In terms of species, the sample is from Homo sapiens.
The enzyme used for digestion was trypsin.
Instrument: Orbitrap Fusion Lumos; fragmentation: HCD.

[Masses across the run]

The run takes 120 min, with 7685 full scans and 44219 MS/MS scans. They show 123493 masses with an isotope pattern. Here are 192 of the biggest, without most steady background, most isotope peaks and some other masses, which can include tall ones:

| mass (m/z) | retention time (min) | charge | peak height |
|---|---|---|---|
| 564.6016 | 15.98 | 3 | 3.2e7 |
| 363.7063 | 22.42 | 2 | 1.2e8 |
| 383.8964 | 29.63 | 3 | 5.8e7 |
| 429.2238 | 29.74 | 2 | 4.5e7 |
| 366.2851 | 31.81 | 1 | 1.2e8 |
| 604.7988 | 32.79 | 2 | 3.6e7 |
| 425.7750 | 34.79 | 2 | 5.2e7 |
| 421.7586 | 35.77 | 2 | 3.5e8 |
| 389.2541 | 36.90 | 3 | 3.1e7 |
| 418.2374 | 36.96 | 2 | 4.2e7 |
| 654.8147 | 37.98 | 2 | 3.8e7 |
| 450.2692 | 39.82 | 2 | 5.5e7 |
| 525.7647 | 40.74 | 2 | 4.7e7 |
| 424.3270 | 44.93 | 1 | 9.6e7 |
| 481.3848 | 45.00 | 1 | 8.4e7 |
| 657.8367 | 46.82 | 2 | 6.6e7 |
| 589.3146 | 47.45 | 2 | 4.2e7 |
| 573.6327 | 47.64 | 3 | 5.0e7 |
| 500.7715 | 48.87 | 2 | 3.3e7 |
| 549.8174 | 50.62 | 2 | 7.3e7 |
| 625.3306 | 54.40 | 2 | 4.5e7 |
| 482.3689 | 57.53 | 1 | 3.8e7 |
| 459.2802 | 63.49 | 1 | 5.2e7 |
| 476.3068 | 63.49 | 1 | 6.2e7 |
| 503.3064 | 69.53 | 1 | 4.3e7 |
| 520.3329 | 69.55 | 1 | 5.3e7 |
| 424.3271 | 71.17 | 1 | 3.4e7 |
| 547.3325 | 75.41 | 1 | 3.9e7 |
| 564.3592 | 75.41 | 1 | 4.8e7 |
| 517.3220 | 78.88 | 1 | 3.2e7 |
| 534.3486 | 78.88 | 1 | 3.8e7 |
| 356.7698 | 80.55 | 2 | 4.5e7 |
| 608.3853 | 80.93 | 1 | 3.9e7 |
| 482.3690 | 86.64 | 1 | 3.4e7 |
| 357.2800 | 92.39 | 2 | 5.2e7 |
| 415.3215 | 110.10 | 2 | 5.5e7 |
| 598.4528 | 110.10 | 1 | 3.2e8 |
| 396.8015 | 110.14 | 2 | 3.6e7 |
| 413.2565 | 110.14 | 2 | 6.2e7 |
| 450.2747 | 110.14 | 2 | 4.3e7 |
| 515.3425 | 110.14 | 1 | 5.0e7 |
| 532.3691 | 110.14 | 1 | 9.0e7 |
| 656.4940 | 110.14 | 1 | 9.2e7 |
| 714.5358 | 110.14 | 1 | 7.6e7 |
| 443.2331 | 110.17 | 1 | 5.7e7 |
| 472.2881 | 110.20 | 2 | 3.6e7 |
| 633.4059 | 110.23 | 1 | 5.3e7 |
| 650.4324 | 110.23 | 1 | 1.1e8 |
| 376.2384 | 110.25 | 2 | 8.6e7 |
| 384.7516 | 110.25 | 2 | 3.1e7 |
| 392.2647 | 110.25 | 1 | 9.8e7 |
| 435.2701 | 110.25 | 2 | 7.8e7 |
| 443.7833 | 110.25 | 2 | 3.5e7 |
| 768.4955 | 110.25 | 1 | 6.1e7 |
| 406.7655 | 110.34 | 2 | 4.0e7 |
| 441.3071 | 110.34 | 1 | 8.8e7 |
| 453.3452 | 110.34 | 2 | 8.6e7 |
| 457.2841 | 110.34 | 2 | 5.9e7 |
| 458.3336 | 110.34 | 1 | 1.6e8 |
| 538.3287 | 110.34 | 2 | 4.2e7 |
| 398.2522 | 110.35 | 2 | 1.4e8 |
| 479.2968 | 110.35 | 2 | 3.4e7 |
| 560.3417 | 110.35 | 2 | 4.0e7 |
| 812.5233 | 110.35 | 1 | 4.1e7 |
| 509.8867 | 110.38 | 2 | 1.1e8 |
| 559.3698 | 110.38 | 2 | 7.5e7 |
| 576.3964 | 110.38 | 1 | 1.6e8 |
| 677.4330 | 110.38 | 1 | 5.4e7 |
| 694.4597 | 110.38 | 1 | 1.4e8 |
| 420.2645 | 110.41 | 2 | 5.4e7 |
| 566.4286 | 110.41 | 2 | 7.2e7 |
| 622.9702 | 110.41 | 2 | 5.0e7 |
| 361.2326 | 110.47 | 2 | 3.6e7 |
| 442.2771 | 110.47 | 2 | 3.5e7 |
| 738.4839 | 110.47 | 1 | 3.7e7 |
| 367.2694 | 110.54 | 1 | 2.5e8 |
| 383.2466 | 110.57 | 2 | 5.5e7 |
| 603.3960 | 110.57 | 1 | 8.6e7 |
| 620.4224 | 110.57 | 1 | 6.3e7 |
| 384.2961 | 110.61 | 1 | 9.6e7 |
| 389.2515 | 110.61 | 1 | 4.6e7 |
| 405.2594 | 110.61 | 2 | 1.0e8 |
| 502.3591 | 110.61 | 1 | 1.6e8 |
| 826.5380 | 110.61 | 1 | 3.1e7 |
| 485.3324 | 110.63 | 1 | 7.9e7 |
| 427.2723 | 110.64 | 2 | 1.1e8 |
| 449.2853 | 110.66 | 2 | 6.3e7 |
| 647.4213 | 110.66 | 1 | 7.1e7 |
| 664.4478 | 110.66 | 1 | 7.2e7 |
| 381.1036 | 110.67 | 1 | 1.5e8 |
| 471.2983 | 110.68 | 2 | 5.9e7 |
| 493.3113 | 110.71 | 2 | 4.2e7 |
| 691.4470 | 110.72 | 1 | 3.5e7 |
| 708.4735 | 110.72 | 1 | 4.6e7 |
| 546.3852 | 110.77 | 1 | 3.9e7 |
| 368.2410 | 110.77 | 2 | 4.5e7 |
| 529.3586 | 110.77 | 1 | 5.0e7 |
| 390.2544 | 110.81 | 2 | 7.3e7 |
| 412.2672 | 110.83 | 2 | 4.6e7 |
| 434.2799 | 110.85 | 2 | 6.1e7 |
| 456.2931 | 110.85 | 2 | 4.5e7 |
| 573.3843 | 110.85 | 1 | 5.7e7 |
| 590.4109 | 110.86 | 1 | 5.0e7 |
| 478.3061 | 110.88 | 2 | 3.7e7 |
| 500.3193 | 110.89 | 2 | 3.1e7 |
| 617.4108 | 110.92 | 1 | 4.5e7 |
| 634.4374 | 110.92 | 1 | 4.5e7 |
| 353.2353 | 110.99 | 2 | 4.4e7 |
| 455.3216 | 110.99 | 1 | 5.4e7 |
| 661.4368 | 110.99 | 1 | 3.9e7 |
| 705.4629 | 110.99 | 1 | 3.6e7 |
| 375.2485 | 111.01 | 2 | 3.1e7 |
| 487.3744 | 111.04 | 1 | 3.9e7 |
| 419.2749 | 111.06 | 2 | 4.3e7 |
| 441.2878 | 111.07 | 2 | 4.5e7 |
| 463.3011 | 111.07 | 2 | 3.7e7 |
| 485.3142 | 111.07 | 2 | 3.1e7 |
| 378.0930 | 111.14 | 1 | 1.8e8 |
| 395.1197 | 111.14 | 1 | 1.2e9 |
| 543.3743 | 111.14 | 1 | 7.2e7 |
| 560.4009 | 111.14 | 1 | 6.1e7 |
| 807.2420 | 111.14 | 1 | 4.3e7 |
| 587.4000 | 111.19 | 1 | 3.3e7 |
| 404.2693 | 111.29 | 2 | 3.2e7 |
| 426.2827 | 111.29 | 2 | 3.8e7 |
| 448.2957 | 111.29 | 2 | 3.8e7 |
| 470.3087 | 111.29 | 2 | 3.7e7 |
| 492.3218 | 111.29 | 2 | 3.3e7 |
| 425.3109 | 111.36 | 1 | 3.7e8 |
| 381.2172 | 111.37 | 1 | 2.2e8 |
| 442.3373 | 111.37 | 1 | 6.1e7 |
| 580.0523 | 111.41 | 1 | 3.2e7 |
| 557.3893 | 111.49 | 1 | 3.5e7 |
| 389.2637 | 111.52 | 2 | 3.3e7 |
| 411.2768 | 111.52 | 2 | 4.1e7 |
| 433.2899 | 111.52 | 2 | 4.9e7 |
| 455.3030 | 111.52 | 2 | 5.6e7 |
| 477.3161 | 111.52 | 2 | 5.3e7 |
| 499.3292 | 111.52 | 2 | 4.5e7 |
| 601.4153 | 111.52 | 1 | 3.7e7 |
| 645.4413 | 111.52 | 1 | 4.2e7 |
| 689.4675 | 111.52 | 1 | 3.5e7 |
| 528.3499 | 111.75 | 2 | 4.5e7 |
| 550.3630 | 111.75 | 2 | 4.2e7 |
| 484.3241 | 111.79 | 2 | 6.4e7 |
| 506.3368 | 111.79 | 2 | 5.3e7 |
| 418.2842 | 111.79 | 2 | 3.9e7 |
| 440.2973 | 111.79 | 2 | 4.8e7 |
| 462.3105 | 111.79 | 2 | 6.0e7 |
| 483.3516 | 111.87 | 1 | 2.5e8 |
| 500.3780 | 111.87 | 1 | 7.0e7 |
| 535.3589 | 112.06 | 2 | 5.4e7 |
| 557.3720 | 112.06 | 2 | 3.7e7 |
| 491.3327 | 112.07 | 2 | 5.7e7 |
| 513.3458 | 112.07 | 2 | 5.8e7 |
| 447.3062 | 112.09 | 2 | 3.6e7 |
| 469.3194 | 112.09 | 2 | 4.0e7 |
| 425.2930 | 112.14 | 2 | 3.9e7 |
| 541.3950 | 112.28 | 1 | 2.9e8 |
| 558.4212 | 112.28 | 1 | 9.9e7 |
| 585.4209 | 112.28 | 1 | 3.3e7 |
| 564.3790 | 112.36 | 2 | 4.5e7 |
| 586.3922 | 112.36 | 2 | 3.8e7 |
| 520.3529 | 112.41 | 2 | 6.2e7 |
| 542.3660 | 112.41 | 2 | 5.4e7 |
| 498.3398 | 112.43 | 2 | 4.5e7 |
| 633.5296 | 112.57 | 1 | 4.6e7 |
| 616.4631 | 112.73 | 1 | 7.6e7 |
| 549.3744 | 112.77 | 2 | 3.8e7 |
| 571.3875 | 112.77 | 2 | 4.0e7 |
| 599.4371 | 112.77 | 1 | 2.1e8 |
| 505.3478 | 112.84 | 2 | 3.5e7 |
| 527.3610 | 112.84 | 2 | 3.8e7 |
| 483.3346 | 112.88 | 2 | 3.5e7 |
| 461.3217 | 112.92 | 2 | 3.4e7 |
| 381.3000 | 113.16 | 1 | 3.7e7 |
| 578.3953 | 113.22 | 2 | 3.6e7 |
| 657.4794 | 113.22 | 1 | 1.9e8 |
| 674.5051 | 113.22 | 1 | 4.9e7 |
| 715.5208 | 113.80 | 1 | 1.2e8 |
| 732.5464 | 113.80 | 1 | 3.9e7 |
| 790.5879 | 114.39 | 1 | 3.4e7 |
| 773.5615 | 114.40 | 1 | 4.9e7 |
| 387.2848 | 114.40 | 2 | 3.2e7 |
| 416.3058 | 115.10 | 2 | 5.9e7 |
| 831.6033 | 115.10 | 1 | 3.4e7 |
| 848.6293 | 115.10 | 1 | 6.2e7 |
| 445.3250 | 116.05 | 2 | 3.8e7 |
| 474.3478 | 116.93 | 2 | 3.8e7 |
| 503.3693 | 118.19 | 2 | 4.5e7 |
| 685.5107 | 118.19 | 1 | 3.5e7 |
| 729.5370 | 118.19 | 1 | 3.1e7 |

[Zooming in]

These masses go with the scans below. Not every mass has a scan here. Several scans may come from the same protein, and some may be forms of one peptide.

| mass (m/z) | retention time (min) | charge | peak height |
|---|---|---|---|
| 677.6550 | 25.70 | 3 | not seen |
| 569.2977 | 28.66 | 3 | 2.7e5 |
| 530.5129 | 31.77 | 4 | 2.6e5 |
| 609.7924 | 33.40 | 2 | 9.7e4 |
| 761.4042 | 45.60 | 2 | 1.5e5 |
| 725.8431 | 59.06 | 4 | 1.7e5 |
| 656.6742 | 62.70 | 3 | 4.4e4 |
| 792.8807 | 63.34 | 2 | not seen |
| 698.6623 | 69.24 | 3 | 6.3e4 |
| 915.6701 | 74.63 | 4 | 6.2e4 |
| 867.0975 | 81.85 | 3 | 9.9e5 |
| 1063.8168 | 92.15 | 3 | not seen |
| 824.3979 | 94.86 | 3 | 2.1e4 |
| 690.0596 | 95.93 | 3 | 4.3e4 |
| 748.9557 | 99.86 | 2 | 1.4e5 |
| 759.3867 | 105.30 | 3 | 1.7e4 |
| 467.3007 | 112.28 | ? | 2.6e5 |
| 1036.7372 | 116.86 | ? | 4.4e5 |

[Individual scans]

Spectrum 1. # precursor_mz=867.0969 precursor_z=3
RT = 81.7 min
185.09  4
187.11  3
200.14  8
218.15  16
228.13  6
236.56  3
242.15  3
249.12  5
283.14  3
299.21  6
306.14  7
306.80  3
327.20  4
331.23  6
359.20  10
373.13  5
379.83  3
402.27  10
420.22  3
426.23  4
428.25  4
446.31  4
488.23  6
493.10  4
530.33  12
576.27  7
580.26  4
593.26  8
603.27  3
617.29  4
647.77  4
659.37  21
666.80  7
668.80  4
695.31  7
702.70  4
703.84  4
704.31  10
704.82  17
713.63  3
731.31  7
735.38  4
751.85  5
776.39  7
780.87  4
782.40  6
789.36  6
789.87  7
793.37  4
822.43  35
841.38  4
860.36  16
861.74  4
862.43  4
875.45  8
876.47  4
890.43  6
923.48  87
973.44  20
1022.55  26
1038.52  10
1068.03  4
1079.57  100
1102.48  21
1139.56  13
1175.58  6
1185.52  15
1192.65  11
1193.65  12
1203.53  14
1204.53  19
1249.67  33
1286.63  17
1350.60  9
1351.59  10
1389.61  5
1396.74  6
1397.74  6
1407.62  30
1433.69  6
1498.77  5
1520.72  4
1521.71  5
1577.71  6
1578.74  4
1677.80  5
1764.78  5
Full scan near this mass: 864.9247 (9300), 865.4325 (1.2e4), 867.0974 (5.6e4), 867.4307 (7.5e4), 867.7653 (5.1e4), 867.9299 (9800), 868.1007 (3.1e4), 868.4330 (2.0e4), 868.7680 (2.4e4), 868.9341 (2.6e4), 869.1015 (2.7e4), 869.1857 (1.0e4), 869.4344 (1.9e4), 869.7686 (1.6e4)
Peptide call: KTEEAGDEIETFGLGVTYEQALAK
Est. probability: 99%
Identified fragments: 218.15 -> y2+ | 331.23 -> y3+ | 402.27 -> y4+ | 530.33 -> y5+ | 659.37 -> y6+ | 822.43 -> y7+ | 923.48 -> y8+ | 1022.55 -> y9+ | 1079.57 -> y10+ | 1192.65 -> y11+ | 1249.67 -> y12+ | 1396.74 -> y13+ | 488.23 -> b4+ | 731.31 -> b7+ | 860.36 -> b8+ | 973.44 -> b9+ | 1102.48 -> b10+ | 1203.53 -> b11+ | 1350.60 -> b12+ | 1407.62 -> b13+ | 704.31 -> b13++ | 1577.71 -> b15+ | 789.36 -> b15++ | 200.14 -> y2-H2O+ | 1185.52 -> b11-H2O+ | 593.26 -> b11-H2O++ | 666.80 -> b12-H2O++ | 1389.61 -> b13-H2O+ | 695.31 -> b13-H2O++ | 751.85 -> b14-H2O++ | 228.13 -> internal-GLG | 249.12 -> internal-TF | 306.14 -> internal-TFG | 327.20 -> internal-GLGV | 373.13 -> internal-EAGD | 704.82 -> b13++ iso1 | 789.87 -> b15++ iso1 | 1193.65 -> y11+ iso1 | 1204.53 -> b11+ iso1 | 1351.59 -> b12+ iso1 | 1397.74 -> y13+ iso1
Further peaks fit a co-eluting peptide: AASAFFTYVSLSQEGR [z=2] - 576.27 -> y5+ | 776.39 -> y7+ | 875.45 -> y8+ | 1038.52 -> y9+ | 1139.56 -> y10+ | 1286.63 -> y11+ | 1433.69 -> y12+

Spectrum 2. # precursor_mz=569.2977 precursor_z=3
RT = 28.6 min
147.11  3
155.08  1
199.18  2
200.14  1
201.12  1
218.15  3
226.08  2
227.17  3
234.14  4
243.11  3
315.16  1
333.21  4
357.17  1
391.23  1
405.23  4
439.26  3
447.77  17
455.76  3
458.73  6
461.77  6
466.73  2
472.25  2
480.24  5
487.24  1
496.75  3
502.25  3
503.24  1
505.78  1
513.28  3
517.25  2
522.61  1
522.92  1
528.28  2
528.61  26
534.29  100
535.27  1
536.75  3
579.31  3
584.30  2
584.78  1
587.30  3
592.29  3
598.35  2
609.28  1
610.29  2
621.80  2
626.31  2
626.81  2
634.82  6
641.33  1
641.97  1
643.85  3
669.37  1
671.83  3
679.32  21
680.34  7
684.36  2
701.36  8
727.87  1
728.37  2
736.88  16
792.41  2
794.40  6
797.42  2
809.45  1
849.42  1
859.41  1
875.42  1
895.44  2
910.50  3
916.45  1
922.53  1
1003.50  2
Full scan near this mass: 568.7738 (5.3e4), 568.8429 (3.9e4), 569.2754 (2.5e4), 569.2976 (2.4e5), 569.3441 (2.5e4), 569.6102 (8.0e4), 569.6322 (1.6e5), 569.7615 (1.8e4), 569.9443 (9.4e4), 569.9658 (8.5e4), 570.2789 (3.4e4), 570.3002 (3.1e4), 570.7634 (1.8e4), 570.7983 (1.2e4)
Peptide call: no peptide assigned

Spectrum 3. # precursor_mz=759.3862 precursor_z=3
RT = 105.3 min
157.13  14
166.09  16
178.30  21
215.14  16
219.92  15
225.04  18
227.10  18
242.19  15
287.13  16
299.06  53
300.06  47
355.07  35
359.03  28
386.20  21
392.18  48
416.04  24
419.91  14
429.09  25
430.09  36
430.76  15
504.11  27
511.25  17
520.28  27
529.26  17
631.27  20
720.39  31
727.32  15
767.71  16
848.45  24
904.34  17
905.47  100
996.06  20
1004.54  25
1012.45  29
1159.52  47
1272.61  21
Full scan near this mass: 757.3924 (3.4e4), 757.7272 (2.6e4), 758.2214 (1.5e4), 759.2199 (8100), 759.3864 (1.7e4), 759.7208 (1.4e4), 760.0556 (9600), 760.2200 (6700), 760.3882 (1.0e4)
Peptide call: ELASQPDVDGFLVGGASLKPEF
Est. probability: 90%
Identified fragments: 166.09 -> y1+ | 392.18 -> y3+ | 520.28 -> y4+ | 720.39 -> y6+ | 848.45 -> y8+ | 905.47 -> y9+ | 1004.54 -> y10+ | 529.26 -> b5+ | 1012.45 -> b10+ | 1159.52 -> b11+ | 1272.61 -> b12+ | 511.25 -> b5-H2O+ | 215.14 -> a2+ | 227.10 -> internal-PE | 242.19 -> internal-LK | 287.13 -> internal-ASQ | 631.27 -> internal-PDVDGF

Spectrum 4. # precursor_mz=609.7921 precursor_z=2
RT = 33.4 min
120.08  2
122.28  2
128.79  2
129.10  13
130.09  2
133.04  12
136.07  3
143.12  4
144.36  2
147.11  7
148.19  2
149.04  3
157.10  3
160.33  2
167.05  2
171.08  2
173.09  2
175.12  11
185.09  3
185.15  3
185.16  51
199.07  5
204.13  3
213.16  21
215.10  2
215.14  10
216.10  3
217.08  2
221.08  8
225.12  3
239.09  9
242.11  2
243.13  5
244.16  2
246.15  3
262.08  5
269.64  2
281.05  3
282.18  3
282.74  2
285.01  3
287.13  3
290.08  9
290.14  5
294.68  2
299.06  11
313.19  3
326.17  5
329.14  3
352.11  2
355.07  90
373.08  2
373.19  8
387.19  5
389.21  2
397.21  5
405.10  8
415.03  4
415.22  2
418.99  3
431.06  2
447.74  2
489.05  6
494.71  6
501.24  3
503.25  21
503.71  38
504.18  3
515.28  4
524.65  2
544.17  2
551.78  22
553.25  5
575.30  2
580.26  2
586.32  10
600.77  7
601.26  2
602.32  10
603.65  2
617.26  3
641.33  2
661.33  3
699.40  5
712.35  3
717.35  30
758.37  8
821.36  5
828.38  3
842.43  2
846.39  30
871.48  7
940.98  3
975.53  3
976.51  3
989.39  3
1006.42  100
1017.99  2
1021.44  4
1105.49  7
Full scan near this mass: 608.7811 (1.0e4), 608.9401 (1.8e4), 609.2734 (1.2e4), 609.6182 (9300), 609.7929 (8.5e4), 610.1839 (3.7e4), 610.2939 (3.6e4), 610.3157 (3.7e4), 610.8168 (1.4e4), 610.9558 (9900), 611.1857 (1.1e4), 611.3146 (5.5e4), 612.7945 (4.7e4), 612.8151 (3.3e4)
Peptide call: LVC(cam)EDVNVDR
Est. probability: 99%
Identified fragments: 175.12 -> y1+ | 290.14 -> y2+ | 389.21 -> y3+ | 503.25 -> y4+ | 602.32 -> y5+ | 717.35 -> y6+ | 846.39 -> y7+ | 1006.42 -> y8+ | 503.71 -> y8++ | 1105.49 -> y9+ | 553.25 -> y9++ | 213.16 -> b2+ | 373.19 -> b3+ | 617.26 -> b5+ | 828.38 -> y7-H2O+ | 989.39 -> y8-NH3+ | 494.71 -> y8-H2O++ | 185.16 -> a2+ | 215.10 -> internal-DV | 262.08 -> internal-C(cam)E-CO | 290.08 -> internal-C(cam)E | 313.19 -> internal-VNV | 329.14 -> internal-DVN | 405.10 -> internal-C(cam)ED | 133.04 -> immonium C(cam)

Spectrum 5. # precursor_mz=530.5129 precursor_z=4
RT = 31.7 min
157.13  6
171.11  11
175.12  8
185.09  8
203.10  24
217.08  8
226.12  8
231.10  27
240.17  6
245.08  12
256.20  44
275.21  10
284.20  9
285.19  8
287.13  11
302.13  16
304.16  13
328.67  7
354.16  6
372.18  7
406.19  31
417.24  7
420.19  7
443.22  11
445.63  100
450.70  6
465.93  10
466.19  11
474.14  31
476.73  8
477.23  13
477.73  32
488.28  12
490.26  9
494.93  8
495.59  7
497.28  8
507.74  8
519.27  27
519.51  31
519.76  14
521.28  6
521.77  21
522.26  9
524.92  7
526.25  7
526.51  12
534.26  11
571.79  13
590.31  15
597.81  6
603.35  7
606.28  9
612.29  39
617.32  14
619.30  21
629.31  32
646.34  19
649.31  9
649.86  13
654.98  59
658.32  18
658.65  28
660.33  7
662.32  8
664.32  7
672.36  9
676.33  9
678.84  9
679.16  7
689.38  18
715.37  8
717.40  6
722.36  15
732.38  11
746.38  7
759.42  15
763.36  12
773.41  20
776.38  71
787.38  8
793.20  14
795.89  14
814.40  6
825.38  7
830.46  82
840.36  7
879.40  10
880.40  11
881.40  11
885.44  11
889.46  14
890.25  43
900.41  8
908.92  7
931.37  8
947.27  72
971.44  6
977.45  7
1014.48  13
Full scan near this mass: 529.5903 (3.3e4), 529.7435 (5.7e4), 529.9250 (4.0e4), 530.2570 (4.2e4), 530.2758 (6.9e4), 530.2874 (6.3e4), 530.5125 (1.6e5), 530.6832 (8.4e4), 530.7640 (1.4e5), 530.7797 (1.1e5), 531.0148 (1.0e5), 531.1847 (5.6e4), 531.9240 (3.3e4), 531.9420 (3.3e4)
Peptide call: VK(cam)DEFSVDKEASAHISGDK
Est. probability: 40%
Competing matches: (cam)-VKDEFSVDKEASAHISGDK, 25%; VKD(cam)EFSVDKEASAHISGDK, 5%; VKDE(cam)FSVDKEASAHISGDK, 5%; other, 25%
The site of the modification is ambiguous.
Identified fragments under the best match: 406.19 -> y4+ | 519.27 -> y5+ | 328.67 -> y6++ | 814.40 -> y8+ | 885.44 -> y9+ | 443.22 -> y9++ | 1014.48 -> y10+ | 507.74 -> y10++ | 571.79 -> y11++ | 629.31 -> y12++ | 678.84 -> y13++ | 722.36 -> y14++ | 795.89 -> y15++ | 612.29 -> y17+++ | 285.19 -> b2+ | 676.33 -> b5+ | 763.36 -> b6+ | 977.45 -> b8+ | 534.26 -> b14+++ | 658.32 -> b18+++ | 302.13 -> y3-NH3+ | 787.38 -> y15-NH3++ | 908.92 -> y17-H2O++ | 526.25 -> parent-NH3++++ | 526.51 -> parent-NH3++++ iso1 | 658.65 -> b18+++ iso1

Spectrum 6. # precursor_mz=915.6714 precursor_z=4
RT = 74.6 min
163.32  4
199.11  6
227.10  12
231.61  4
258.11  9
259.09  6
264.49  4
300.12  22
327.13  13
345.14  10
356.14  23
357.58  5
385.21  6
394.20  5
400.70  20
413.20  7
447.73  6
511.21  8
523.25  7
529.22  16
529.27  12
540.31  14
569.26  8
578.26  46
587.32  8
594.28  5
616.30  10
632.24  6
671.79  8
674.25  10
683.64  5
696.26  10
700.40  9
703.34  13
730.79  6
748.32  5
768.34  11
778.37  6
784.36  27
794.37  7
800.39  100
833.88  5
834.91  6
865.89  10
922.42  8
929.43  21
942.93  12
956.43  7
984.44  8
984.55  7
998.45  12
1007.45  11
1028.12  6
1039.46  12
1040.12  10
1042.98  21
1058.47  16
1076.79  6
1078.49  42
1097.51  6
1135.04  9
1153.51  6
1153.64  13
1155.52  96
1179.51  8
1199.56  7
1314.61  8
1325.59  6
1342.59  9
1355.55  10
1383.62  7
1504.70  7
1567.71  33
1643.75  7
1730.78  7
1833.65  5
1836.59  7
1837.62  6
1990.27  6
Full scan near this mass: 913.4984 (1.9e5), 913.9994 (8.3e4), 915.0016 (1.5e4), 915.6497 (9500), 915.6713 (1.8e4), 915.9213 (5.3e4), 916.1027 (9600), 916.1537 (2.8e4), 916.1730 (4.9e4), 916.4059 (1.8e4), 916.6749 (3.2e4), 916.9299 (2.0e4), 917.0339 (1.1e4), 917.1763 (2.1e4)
Peptide call: ESQPSPPAQEAGYSTLAQSYPSDLPEEPSSPQER
Est. probability: 99%
Identified fragments: 529.27 -> y4+ | 616.30 -> y5+ | 703.34 -> y6+ | 800.39 -> y7+ | 400.70 -> y7++ | 929.43 -> y8+ | 1058.47 -> y9+ | 1155.52 -> y10+ | 578.26 -> y10++ | 1383.62 -> y12+ | 1567.71 -> y14+ | 784.36 -> y14++ | 1730.78 -> y15+ | 865.89 -> y15++ | 345.14 -> b3+ | 529.22 -> b5+ | 794.37 -> b8+ | 922.42 -> b9+ | 1179.51 -> b12+ | 1342.59 -> b13+ | 1643.75 -> b16+ | 569.26 -> y10-H2O++ | 327.13 -> b3-H2O+ | 511.21 -> b5-H2O+ | 199.11 -> internal-PE-CO | 227.10 -> internal-PE | 258.11 -> internal-QE | 259.09 -> internal-EE | 300.12 -> internal-PSD | 356.14 -> internal-PEE | 394.20 -> internal-PPAQ | 413.20 -> internal-PSDL | 523.25 -> internal-PPAQE | 594.28 -> internal-PPAQEA

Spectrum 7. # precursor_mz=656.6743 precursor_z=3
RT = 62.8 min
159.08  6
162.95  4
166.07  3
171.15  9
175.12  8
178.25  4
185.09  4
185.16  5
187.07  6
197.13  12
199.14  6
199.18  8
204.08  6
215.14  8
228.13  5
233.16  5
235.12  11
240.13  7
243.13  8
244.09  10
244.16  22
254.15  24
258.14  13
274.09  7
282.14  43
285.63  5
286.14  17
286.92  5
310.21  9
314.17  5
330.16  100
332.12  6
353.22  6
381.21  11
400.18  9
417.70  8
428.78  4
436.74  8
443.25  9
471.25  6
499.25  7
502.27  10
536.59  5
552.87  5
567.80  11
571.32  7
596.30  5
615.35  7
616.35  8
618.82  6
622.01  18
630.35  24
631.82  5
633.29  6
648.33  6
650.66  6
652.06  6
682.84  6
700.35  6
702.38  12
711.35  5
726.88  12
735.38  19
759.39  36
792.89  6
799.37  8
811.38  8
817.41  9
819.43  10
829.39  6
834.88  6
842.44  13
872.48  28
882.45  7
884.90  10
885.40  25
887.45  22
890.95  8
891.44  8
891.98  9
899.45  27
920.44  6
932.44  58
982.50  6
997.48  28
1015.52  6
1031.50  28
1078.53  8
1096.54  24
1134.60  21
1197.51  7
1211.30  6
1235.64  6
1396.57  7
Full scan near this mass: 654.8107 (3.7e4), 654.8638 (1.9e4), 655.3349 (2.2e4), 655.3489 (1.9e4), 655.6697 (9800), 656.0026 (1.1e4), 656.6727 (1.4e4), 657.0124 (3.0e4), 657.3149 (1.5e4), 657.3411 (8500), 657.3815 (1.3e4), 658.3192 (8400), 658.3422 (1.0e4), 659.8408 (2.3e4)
Peptide call: (cam)-LDNVPHTPSSYIETLPK
Est. probability: 75%
Competing matches: other, 25%
Identified fragments: 244.16 -> y2+ | 1134.60 -> y10+ | 567.80 -> y10++ | 1235.64 -> y11+ | 735.38 -> y13++ | 899.45 -> y16++ | 286.14 -> b2+ | 400.18 -> b3+ | 499.25 -> b4+ | 596.30 -> b5+ | 417.70 -> b7++ | 258.14 -> a2+ | 471.25 -> a4+ | 650.66 -> parent-H2O+++

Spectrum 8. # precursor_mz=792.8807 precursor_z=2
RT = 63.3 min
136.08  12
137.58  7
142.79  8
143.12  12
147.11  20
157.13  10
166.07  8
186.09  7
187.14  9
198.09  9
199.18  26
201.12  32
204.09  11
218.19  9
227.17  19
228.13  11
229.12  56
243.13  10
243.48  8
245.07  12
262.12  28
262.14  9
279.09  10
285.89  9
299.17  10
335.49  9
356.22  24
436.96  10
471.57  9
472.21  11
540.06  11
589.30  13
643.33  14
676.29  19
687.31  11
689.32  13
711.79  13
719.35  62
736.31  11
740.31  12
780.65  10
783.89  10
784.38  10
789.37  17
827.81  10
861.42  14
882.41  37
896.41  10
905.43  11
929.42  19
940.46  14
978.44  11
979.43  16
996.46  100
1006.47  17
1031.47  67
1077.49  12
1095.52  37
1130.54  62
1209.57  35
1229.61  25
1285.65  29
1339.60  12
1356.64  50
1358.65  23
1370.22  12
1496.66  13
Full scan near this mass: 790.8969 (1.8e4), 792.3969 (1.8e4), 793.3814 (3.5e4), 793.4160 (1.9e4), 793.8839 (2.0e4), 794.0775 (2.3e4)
Peptide call: VEFNVNYTQDLDK
Est. probability: 99%
Identified fragments: 147.11 -> y1+ | 262.14 -> y2+ | 719.35 -> y6+ | 882.41 -> y7+ | 996.46 -> y8+ | 1209.57 -> y10+ | 1356.64 -> y11+ | 229.12 -> b2+ | 589.30 -> b5+ | 978.44 -> y8-H2O+ | 979.43 -> y8-NH3+ | 1339.60 -> y11-NH3+ | 472.21 -> b4-H2O+ | 1077.49 -> b9-H2O+ | 201.12 -> a2+ | 262.12 -> internal-FN | 136.08 -> immonium Y
Further peaks fit a co-eluting peptide: ILEVVNQIQDEER [z=2] - 227.17 -> b2+ | 356.22 -> b3+ | 676.29 -> y5+ | 789.37 -> y6+ | 1031.47 -> y8+ | 1130.54 -> y9+ | 1358.65 -> y11+

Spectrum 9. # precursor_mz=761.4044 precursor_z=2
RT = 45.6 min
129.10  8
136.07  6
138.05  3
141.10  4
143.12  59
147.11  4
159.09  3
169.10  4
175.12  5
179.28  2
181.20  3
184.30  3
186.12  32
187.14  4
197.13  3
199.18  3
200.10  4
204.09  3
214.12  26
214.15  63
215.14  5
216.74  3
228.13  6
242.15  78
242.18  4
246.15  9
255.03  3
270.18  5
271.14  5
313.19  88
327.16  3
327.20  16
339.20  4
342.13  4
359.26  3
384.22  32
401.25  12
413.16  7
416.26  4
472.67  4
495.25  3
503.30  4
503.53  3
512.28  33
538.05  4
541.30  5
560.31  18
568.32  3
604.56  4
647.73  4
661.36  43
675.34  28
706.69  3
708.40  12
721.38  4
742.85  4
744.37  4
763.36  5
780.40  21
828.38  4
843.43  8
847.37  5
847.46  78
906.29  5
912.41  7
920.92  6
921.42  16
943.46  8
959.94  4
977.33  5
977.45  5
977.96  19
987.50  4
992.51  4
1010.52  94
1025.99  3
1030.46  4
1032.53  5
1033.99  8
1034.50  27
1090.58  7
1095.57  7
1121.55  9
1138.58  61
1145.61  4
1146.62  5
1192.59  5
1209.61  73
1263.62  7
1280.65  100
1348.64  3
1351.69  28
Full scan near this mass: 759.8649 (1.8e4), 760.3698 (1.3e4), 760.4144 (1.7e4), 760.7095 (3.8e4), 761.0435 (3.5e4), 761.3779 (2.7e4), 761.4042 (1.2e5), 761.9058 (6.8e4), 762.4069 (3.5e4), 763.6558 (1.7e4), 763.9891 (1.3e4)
Peptide call: (cam)-IAAAQYSVTGSAVAR
Est. probability: 85%
Competing matches: other, 15%
Identified fragments: 175.12 -> y1+ | 246.15 -> y2+ | 416.26 -> y4+ | 560.31 -> y6+ | 661.36 -> y7+ | 847.46 -> y9+ | 1010.52 -> y10+ | 1138.58 -> y11+ | 1209.61 -> y12+ | 1280.65 -> y13+ | 1351.69 -> y14+ | 242.15 -> b2+ | 313.19 -> b3+ | 384.22 -> b4+ | 512.28 -> b5+ | 675.34 -> b6+ | 992.51 -> y10-H2O+ | 1121.55 -> y11-NH3+ | 1192.59 -> y12-NH3+ | 1263.62 -> y13-NH3+ | 495.25 -> b5-NH3+ | 744.37 -> b7-H2O+ | 843.43 -> b8-H2O+ | 143.12 -> a1+ | 214.15 -> a2+ | 200.10 -> internal-AQ | 214.12 -> internal-AAA | 271.14 -> internal-AAQ | 136.07 -> immonium Y

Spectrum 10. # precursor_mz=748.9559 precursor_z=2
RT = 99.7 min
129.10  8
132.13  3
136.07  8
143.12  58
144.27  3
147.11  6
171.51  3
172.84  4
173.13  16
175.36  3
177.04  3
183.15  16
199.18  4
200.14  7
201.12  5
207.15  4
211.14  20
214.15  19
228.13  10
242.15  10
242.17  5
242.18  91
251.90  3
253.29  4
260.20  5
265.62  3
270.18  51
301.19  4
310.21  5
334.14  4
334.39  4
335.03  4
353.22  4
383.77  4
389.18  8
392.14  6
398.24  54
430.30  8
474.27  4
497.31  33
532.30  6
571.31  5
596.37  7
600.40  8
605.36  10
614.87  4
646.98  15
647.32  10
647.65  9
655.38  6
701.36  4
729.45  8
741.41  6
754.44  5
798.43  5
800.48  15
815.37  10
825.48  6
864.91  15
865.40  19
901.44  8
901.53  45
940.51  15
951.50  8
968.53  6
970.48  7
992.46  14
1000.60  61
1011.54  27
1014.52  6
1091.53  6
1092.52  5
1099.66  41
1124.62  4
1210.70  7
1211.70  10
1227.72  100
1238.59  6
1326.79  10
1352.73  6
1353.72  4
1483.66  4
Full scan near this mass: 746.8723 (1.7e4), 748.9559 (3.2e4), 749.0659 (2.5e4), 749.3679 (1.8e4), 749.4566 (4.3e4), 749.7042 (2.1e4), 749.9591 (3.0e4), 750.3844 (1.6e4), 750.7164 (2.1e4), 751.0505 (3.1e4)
Peptide call: (cam)-IVQVVTAEAVAVLK
Est. probability: 85%
Competing matches: other, 15%
Identified fragments: 147.11 -> y1+ | 260.20 -> y2+ | 430.30 -> y4+ | 600.40 -> y6+ | 729.45 -> y7+ | 800.48 -> y8+ | 901.53 -> y9+ | 1000.60 -> y10+ | 1099.66 -> y11+ | 1227.72 -> y12+ | 1326.79 -> y13+ | 270.18 -> b2+ | 398.24 -> b3+ | 497.31 -> b4+ | 596.37 -> b5+ | 968.53 -> b9+ | 129.10 -> y1-H2O+ | 1210.70 -> y12-NH3+ | 605.36 -> y12-H2O++ | 143.12 -> a1+ | 242.18 -> a2+ | 173.13 -> internal-VT-CO | 200.14 -> internal-VQ-CO | 201.12 -> internal-VT | 228.13 -> internal-VQ | 242.15 -> internal-AVA | 1211.70 -> y12-NH3+ iso1

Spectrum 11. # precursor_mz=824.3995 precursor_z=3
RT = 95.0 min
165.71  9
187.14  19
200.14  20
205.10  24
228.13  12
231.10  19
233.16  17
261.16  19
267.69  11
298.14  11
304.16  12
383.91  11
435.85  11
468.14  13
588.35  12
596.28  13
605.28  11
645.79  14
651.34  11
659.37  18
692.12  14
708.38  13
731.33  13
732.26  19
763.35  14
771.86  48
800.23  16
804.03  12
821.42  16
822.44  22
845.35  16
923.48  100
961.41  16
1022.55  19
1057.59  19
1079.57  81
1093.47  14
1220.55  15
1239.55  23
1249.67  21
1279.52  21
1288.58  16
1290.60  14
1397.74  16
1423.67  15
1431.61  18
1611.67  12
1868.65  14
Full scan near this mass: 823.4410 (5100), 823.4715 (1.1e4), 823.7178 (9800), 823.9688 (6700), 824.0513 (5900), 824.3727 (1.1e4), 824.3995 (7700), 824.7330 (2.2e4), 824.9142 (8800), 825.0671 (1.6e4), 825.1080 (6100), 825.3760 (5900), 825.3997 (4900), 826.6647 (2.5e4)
Compared with scan 1, the neutral mass is about 128.09 Da lighter. Shared peaks include scan 1's y6+, y7+, y8+, y9+, y10+ and y12+. Moved by the same mass: scan 1's b8+ to 732.26 (b7+ here), b9+ to 845.35 (b8+ here), b13+ to 1279.52 (b12+ here).
Peptide call: TEEAGDEIETFGLGVTYEQALAK
Est. probability: 90%
Identified fragments: 659.37 -> y6+ | 822.44 -> y7+ | 923.48 -> y8+ | 1022.55 -> y9+ | 1079.57 -> y10+ | 1249.67 -> y12+ | 231.10 -> b2+ | 732.26 -> b7+ | 845.35 -> b8+ | 1279.52 -> b12+ | 200.14 -> y2-H2O+ | 1431.61 -> b14-H2O+ | 228.13 -> internal-GLG

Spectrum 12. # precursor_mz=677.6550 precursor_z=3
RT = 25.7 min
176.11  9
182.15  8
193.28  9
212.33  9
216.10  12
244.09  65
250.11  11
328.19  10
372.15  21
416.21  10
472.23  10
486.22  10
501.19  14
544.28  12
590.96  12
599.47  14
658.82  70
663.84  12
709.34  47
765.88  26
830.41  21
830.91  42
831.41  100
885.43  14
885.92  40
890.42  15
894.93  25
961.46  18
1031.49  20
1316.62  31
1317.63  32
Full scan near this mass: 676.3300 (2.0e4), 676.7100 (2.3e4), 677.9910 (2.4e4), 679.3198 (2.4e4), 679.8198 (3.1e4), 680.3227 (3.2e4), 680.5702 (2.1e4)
Peptide call: DQQELTPSTAEPSDQKEK
Est. probability: 90%
Identified fragments: 831.41 -> y7+ | 416.21 -> y7++ | 1031.49 -> y9+ | 1316.62 -> y12+ | 658.82 -> y12++ | 709.34 -> y13++ | 765.88 -> y14++ | 830.41 -> y15++ | 244.09 -> b2+ | 372.15 -> b3+ | 501.19 -> b4+ | 885.43 -> y16-H2O++ | 885.92 -> y16-NH3++ | 216.10 -> a2+ | 486.22 -> internal-PSTAE | 830.91 -> y15++ iso1 | 1317.63 -> y12+ iso1

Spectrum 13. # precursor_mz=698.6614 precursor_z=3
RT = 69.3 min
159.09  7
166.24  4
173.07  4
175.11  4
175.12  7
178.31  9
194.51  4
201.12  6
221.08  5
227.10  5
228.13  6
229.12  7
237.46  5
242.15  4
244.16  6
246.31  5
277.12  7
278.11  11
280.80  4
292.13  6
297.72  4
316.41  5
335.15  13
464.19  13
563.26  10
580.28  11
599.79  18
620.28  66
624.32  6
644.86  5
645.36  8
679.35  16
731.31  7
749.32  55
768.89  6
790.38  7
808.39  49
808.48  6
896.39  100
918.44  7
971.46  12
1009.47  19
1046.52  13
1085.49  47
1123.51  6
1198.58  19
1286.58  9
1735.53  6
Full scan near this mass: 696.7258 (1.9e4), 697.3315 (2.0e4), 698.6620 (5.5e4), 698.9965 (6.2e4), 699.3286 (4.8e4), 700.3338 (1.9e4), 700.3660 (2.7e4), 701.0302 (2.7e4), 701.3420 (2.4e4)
Peptide call: THNLNVEYNIFEGVEC(cam)R
Est. probability: 99%
Identified fragments: 175.12 -> y1+ | 335.15 -> y2+ | 464.19 -> y3+ | 563.26 -> y4+ | 620.28 -> y5+ | 749.32 -> y6+ | 896.39 -> y7+ | 1009.47 -> y8+ | 1123.51 -> y9+ | 1286.58 -> y10+ | 580.28 -> b5+ | 679.35 -> b6+ | 808.39 -> b7+ | 971.46 -> b8+ | 1085.49 -> b9+ | 1198.58 -> b10+ | 599.79 -> b10++ | 731.31 -> y6-H2O+ | 790.38 -> b7-H2O+ | 201.12 -> internal-VE-CO | 228.13 -> internal-NL | 229.12 -> internal-VE | 277.12 -> internal-FE | 278.11 -> internal-YN

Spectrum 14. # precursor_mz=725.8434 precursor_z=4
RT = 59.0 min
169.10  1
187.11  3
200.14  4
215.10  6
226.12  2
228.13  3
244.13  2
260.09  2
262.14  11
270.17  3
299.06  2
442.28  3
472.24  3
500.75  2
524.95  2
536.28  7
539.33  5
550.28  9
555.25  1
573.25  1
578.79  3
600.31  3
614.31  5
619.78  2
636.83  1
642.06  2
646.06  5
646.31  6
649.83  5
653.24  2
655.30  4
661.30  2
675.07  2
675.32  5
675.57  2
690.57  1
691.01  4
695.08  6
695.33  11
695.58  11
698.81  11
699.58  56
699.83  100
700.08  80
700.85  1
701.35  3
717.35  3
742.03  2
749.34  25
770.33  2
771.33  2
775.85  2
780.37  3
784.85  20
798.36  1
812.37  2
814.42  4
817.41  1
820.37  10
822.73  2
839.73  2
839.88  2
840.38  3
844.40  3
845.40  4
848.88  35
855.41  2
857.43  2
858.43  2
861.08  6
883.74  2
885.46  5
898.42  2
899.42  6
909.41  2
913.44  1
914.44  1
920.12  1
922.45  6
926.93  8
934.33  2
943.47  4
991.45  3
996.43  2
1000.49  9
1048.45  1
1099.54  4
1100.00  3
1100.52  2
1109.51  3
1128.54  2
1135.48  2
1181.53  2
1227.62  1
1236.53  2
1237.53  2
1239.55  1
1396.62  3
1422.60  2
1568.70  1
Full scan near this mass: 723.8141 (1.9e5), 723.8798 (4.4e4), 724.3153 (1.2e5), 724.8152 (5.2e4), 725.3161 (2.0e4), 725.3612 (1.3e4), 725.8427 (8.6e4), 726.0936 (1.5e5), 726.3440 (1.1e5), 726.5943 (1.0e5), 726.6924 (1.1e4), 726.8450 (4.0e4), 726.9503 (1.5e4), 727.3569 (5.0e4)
Peptide call: not identified

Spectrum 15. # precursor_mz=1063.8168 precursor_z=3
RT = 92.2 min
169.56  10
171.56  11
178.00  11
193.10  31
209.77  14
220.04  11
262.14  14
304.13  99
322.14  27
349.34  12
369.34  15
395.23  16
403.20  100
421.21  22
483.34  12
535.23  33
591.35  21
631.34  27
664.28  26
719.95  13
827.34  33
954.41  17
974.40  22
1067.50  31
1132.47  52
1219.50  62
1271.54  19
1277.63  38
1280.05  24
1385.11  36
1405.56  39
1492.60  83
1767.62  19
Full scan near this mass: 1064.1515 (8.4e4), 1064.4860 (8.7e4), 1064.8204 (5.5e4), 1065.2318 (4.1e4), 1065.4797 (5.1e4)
Peptide call: (cam)-YTVPLPSPVQDSENLSGESGTFYEGTDDK
Est. probability: 40%
Competing matches: other, 60%
Identified fragments: 262.14 -> y2+ | 535.23 -> y5+ | 664.28 -> y6+ | 827.34 -> y7+ | 974.40 -> y8+ | 1132.47 -> y10+ | 1219.50 -> y11+ | 1405.56 -> y13+ | 1492.60 -> y14+ | 1280.05 -> y24++ | 1385.11 -> y26++ | 322.14 -> b2+ | 421.21 -> b3+ | 631.34 -> b5+ | 1271.54 -> y24-NH3++ | 304.13 -> b2-H2O+ | 403.20 -> b3-H2O+ | 193.10 -> a1+ | 395.23 -> internal-PLPS | 591.35 -> internal-PLPSPV

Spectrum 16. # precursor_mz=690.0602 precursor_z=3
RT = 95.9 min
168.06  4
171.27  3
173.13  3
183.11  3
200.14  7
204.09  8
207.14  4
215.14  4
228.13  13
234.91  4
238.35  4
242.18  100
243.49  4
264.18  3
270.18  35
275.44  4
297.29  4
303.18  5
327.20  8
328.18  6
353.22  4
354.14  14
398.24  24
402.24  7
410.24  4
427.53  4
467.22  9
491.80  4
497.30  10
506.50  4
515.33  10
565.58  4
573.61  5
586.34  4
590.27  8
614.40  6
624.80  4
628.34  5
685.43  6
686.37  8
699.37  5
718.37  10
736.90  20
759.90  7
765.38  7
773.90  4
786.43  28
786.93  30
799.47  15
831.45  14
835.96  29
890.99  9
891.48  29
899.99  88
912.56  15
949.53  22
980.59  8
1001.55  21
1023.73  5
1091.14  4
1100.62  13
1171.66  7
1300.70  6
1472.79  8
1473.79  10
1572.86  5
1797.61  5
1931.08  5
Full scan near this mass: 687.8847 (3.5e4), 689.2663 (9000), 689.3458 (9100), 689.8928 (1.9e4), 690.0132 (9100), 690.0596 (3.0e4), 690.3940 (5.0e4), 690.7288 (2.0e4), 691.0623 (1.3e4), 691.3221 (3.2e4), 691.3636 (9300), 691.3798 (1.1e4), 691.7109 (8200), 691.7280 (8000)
Against scan 10, this peptide measures about 571.26 Da heavier. Shared peaks include that scan's b2+, b3+ and b4+. Shifted by that mass: scan 10's y1+ to 718.37 (y6+ here), y2+ to 831.45 (y7+ here), y4+ to 1001.55 (y9+ here), y6+ to 1171.66 (y11+ here), y7+ to 1300.70 (y12+ here).
Peptide call: (cam)-IVQVVTAEAVAVLKGEQEK
Est. probability: 75%
Competing matches: other, 25%
Identified fragments: 590.27 -> y5+ | 718.37 -> y6+ | 831.45 -> y7+ | 1001.55 -> y9+ | 1100.62 -> y10+ | 1171.66 -> y11+ | 586.34 -> y11++ | 1300.70 -> y12+ | 686.37 -> y13++ | 1472.79 -> y14+ | 736.90 -> y14++ | 786.43 -> y15++ | 835.96 -> y16++ | 899.99 -> y17++ | 949.53 -> y18++ | 270.18 -> b2+ | 398.24 -> b3+ | 497.30 -> b4+ | 890.99 -> y17-H2O++ | 891.48 -> y17-NH3++ | 242.18 -> a2+ | 200.14 -> internal-VQ-CO | 228.13 -> internal-VQ | 327.20 -> internal-VQV | 786.93 -> y15++ iso1 | 1473.79 -> y14+ iso1

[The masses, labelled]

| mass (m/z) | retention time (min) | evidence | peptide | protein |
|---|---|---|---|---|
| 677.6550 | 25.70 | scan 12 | DQQELTPSTAEPSDQKEK | MAP2 |
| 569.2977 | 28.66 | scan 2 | not assigned | - |
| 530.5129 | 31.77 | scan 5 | VK(cam)DEFSVDKEASAHISGDK (only a guess) | MAP2, if the peptide is right |
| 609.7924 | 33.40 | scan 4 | LVC(cam)EDVNVDR | RAP1GAP |
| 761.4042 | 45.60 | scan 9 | (cam)-IAAAQYSVTGSAVAR | SNAP91 |
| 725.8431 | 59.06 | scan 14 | not assigned | - |
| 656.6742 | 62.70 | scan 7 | (cam)-LDNVPHTPSSYIETLPK (uncertain) | NAP1L4, if the peptide is right |
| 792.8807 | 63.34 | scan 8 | VEFNVNYTQDLDK | NIF3L1 |
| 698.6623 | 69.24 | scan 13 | THNLNVEYNIFEGVEC(cam)R | DPYSL4 |
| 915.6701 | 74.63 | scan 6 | ESQPSPPAQEAGYSTLAQSYPSDLPEEPSSPQER | MAP2 |
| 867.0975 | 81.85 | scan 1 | KTEEAGDEIETFGLGVTYEQALAK | MAP2 |
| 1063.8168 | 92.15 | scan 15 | (cam)-YTVPLPSPVQDSENLSGESGTFYEGTDDK (only a guess) | MAP2, if the peptide is right |
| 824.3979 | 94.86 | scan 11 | TEEAGDEIETFGLGVTYEQALAK | MAP2 |
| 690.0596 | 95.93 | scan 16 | (cam)-IVQVVTAEAVAVLKGEQEK (uncertain) | MAP2, if the peptide is right |
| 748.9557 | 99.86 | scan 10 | (cam)-IVQVVTAEAVAVLK | MAP2 |
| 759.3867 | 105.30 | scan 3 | ELASQPDVDGFLVGGASLKPEF | TPI1 |
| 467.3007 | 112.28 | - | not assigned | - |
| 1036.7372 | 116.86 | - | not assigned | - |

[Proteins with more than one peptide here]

- Scans 1, 6, 10, 11 and 12: 5 peptides of Microtubule-associated protein 2 (MAP2, P11137). These scans cover residues 94-107, 163-180, 625-658 and 979-1002 of its 1827 residues. Scans 5, 15 and 16 may belong here too.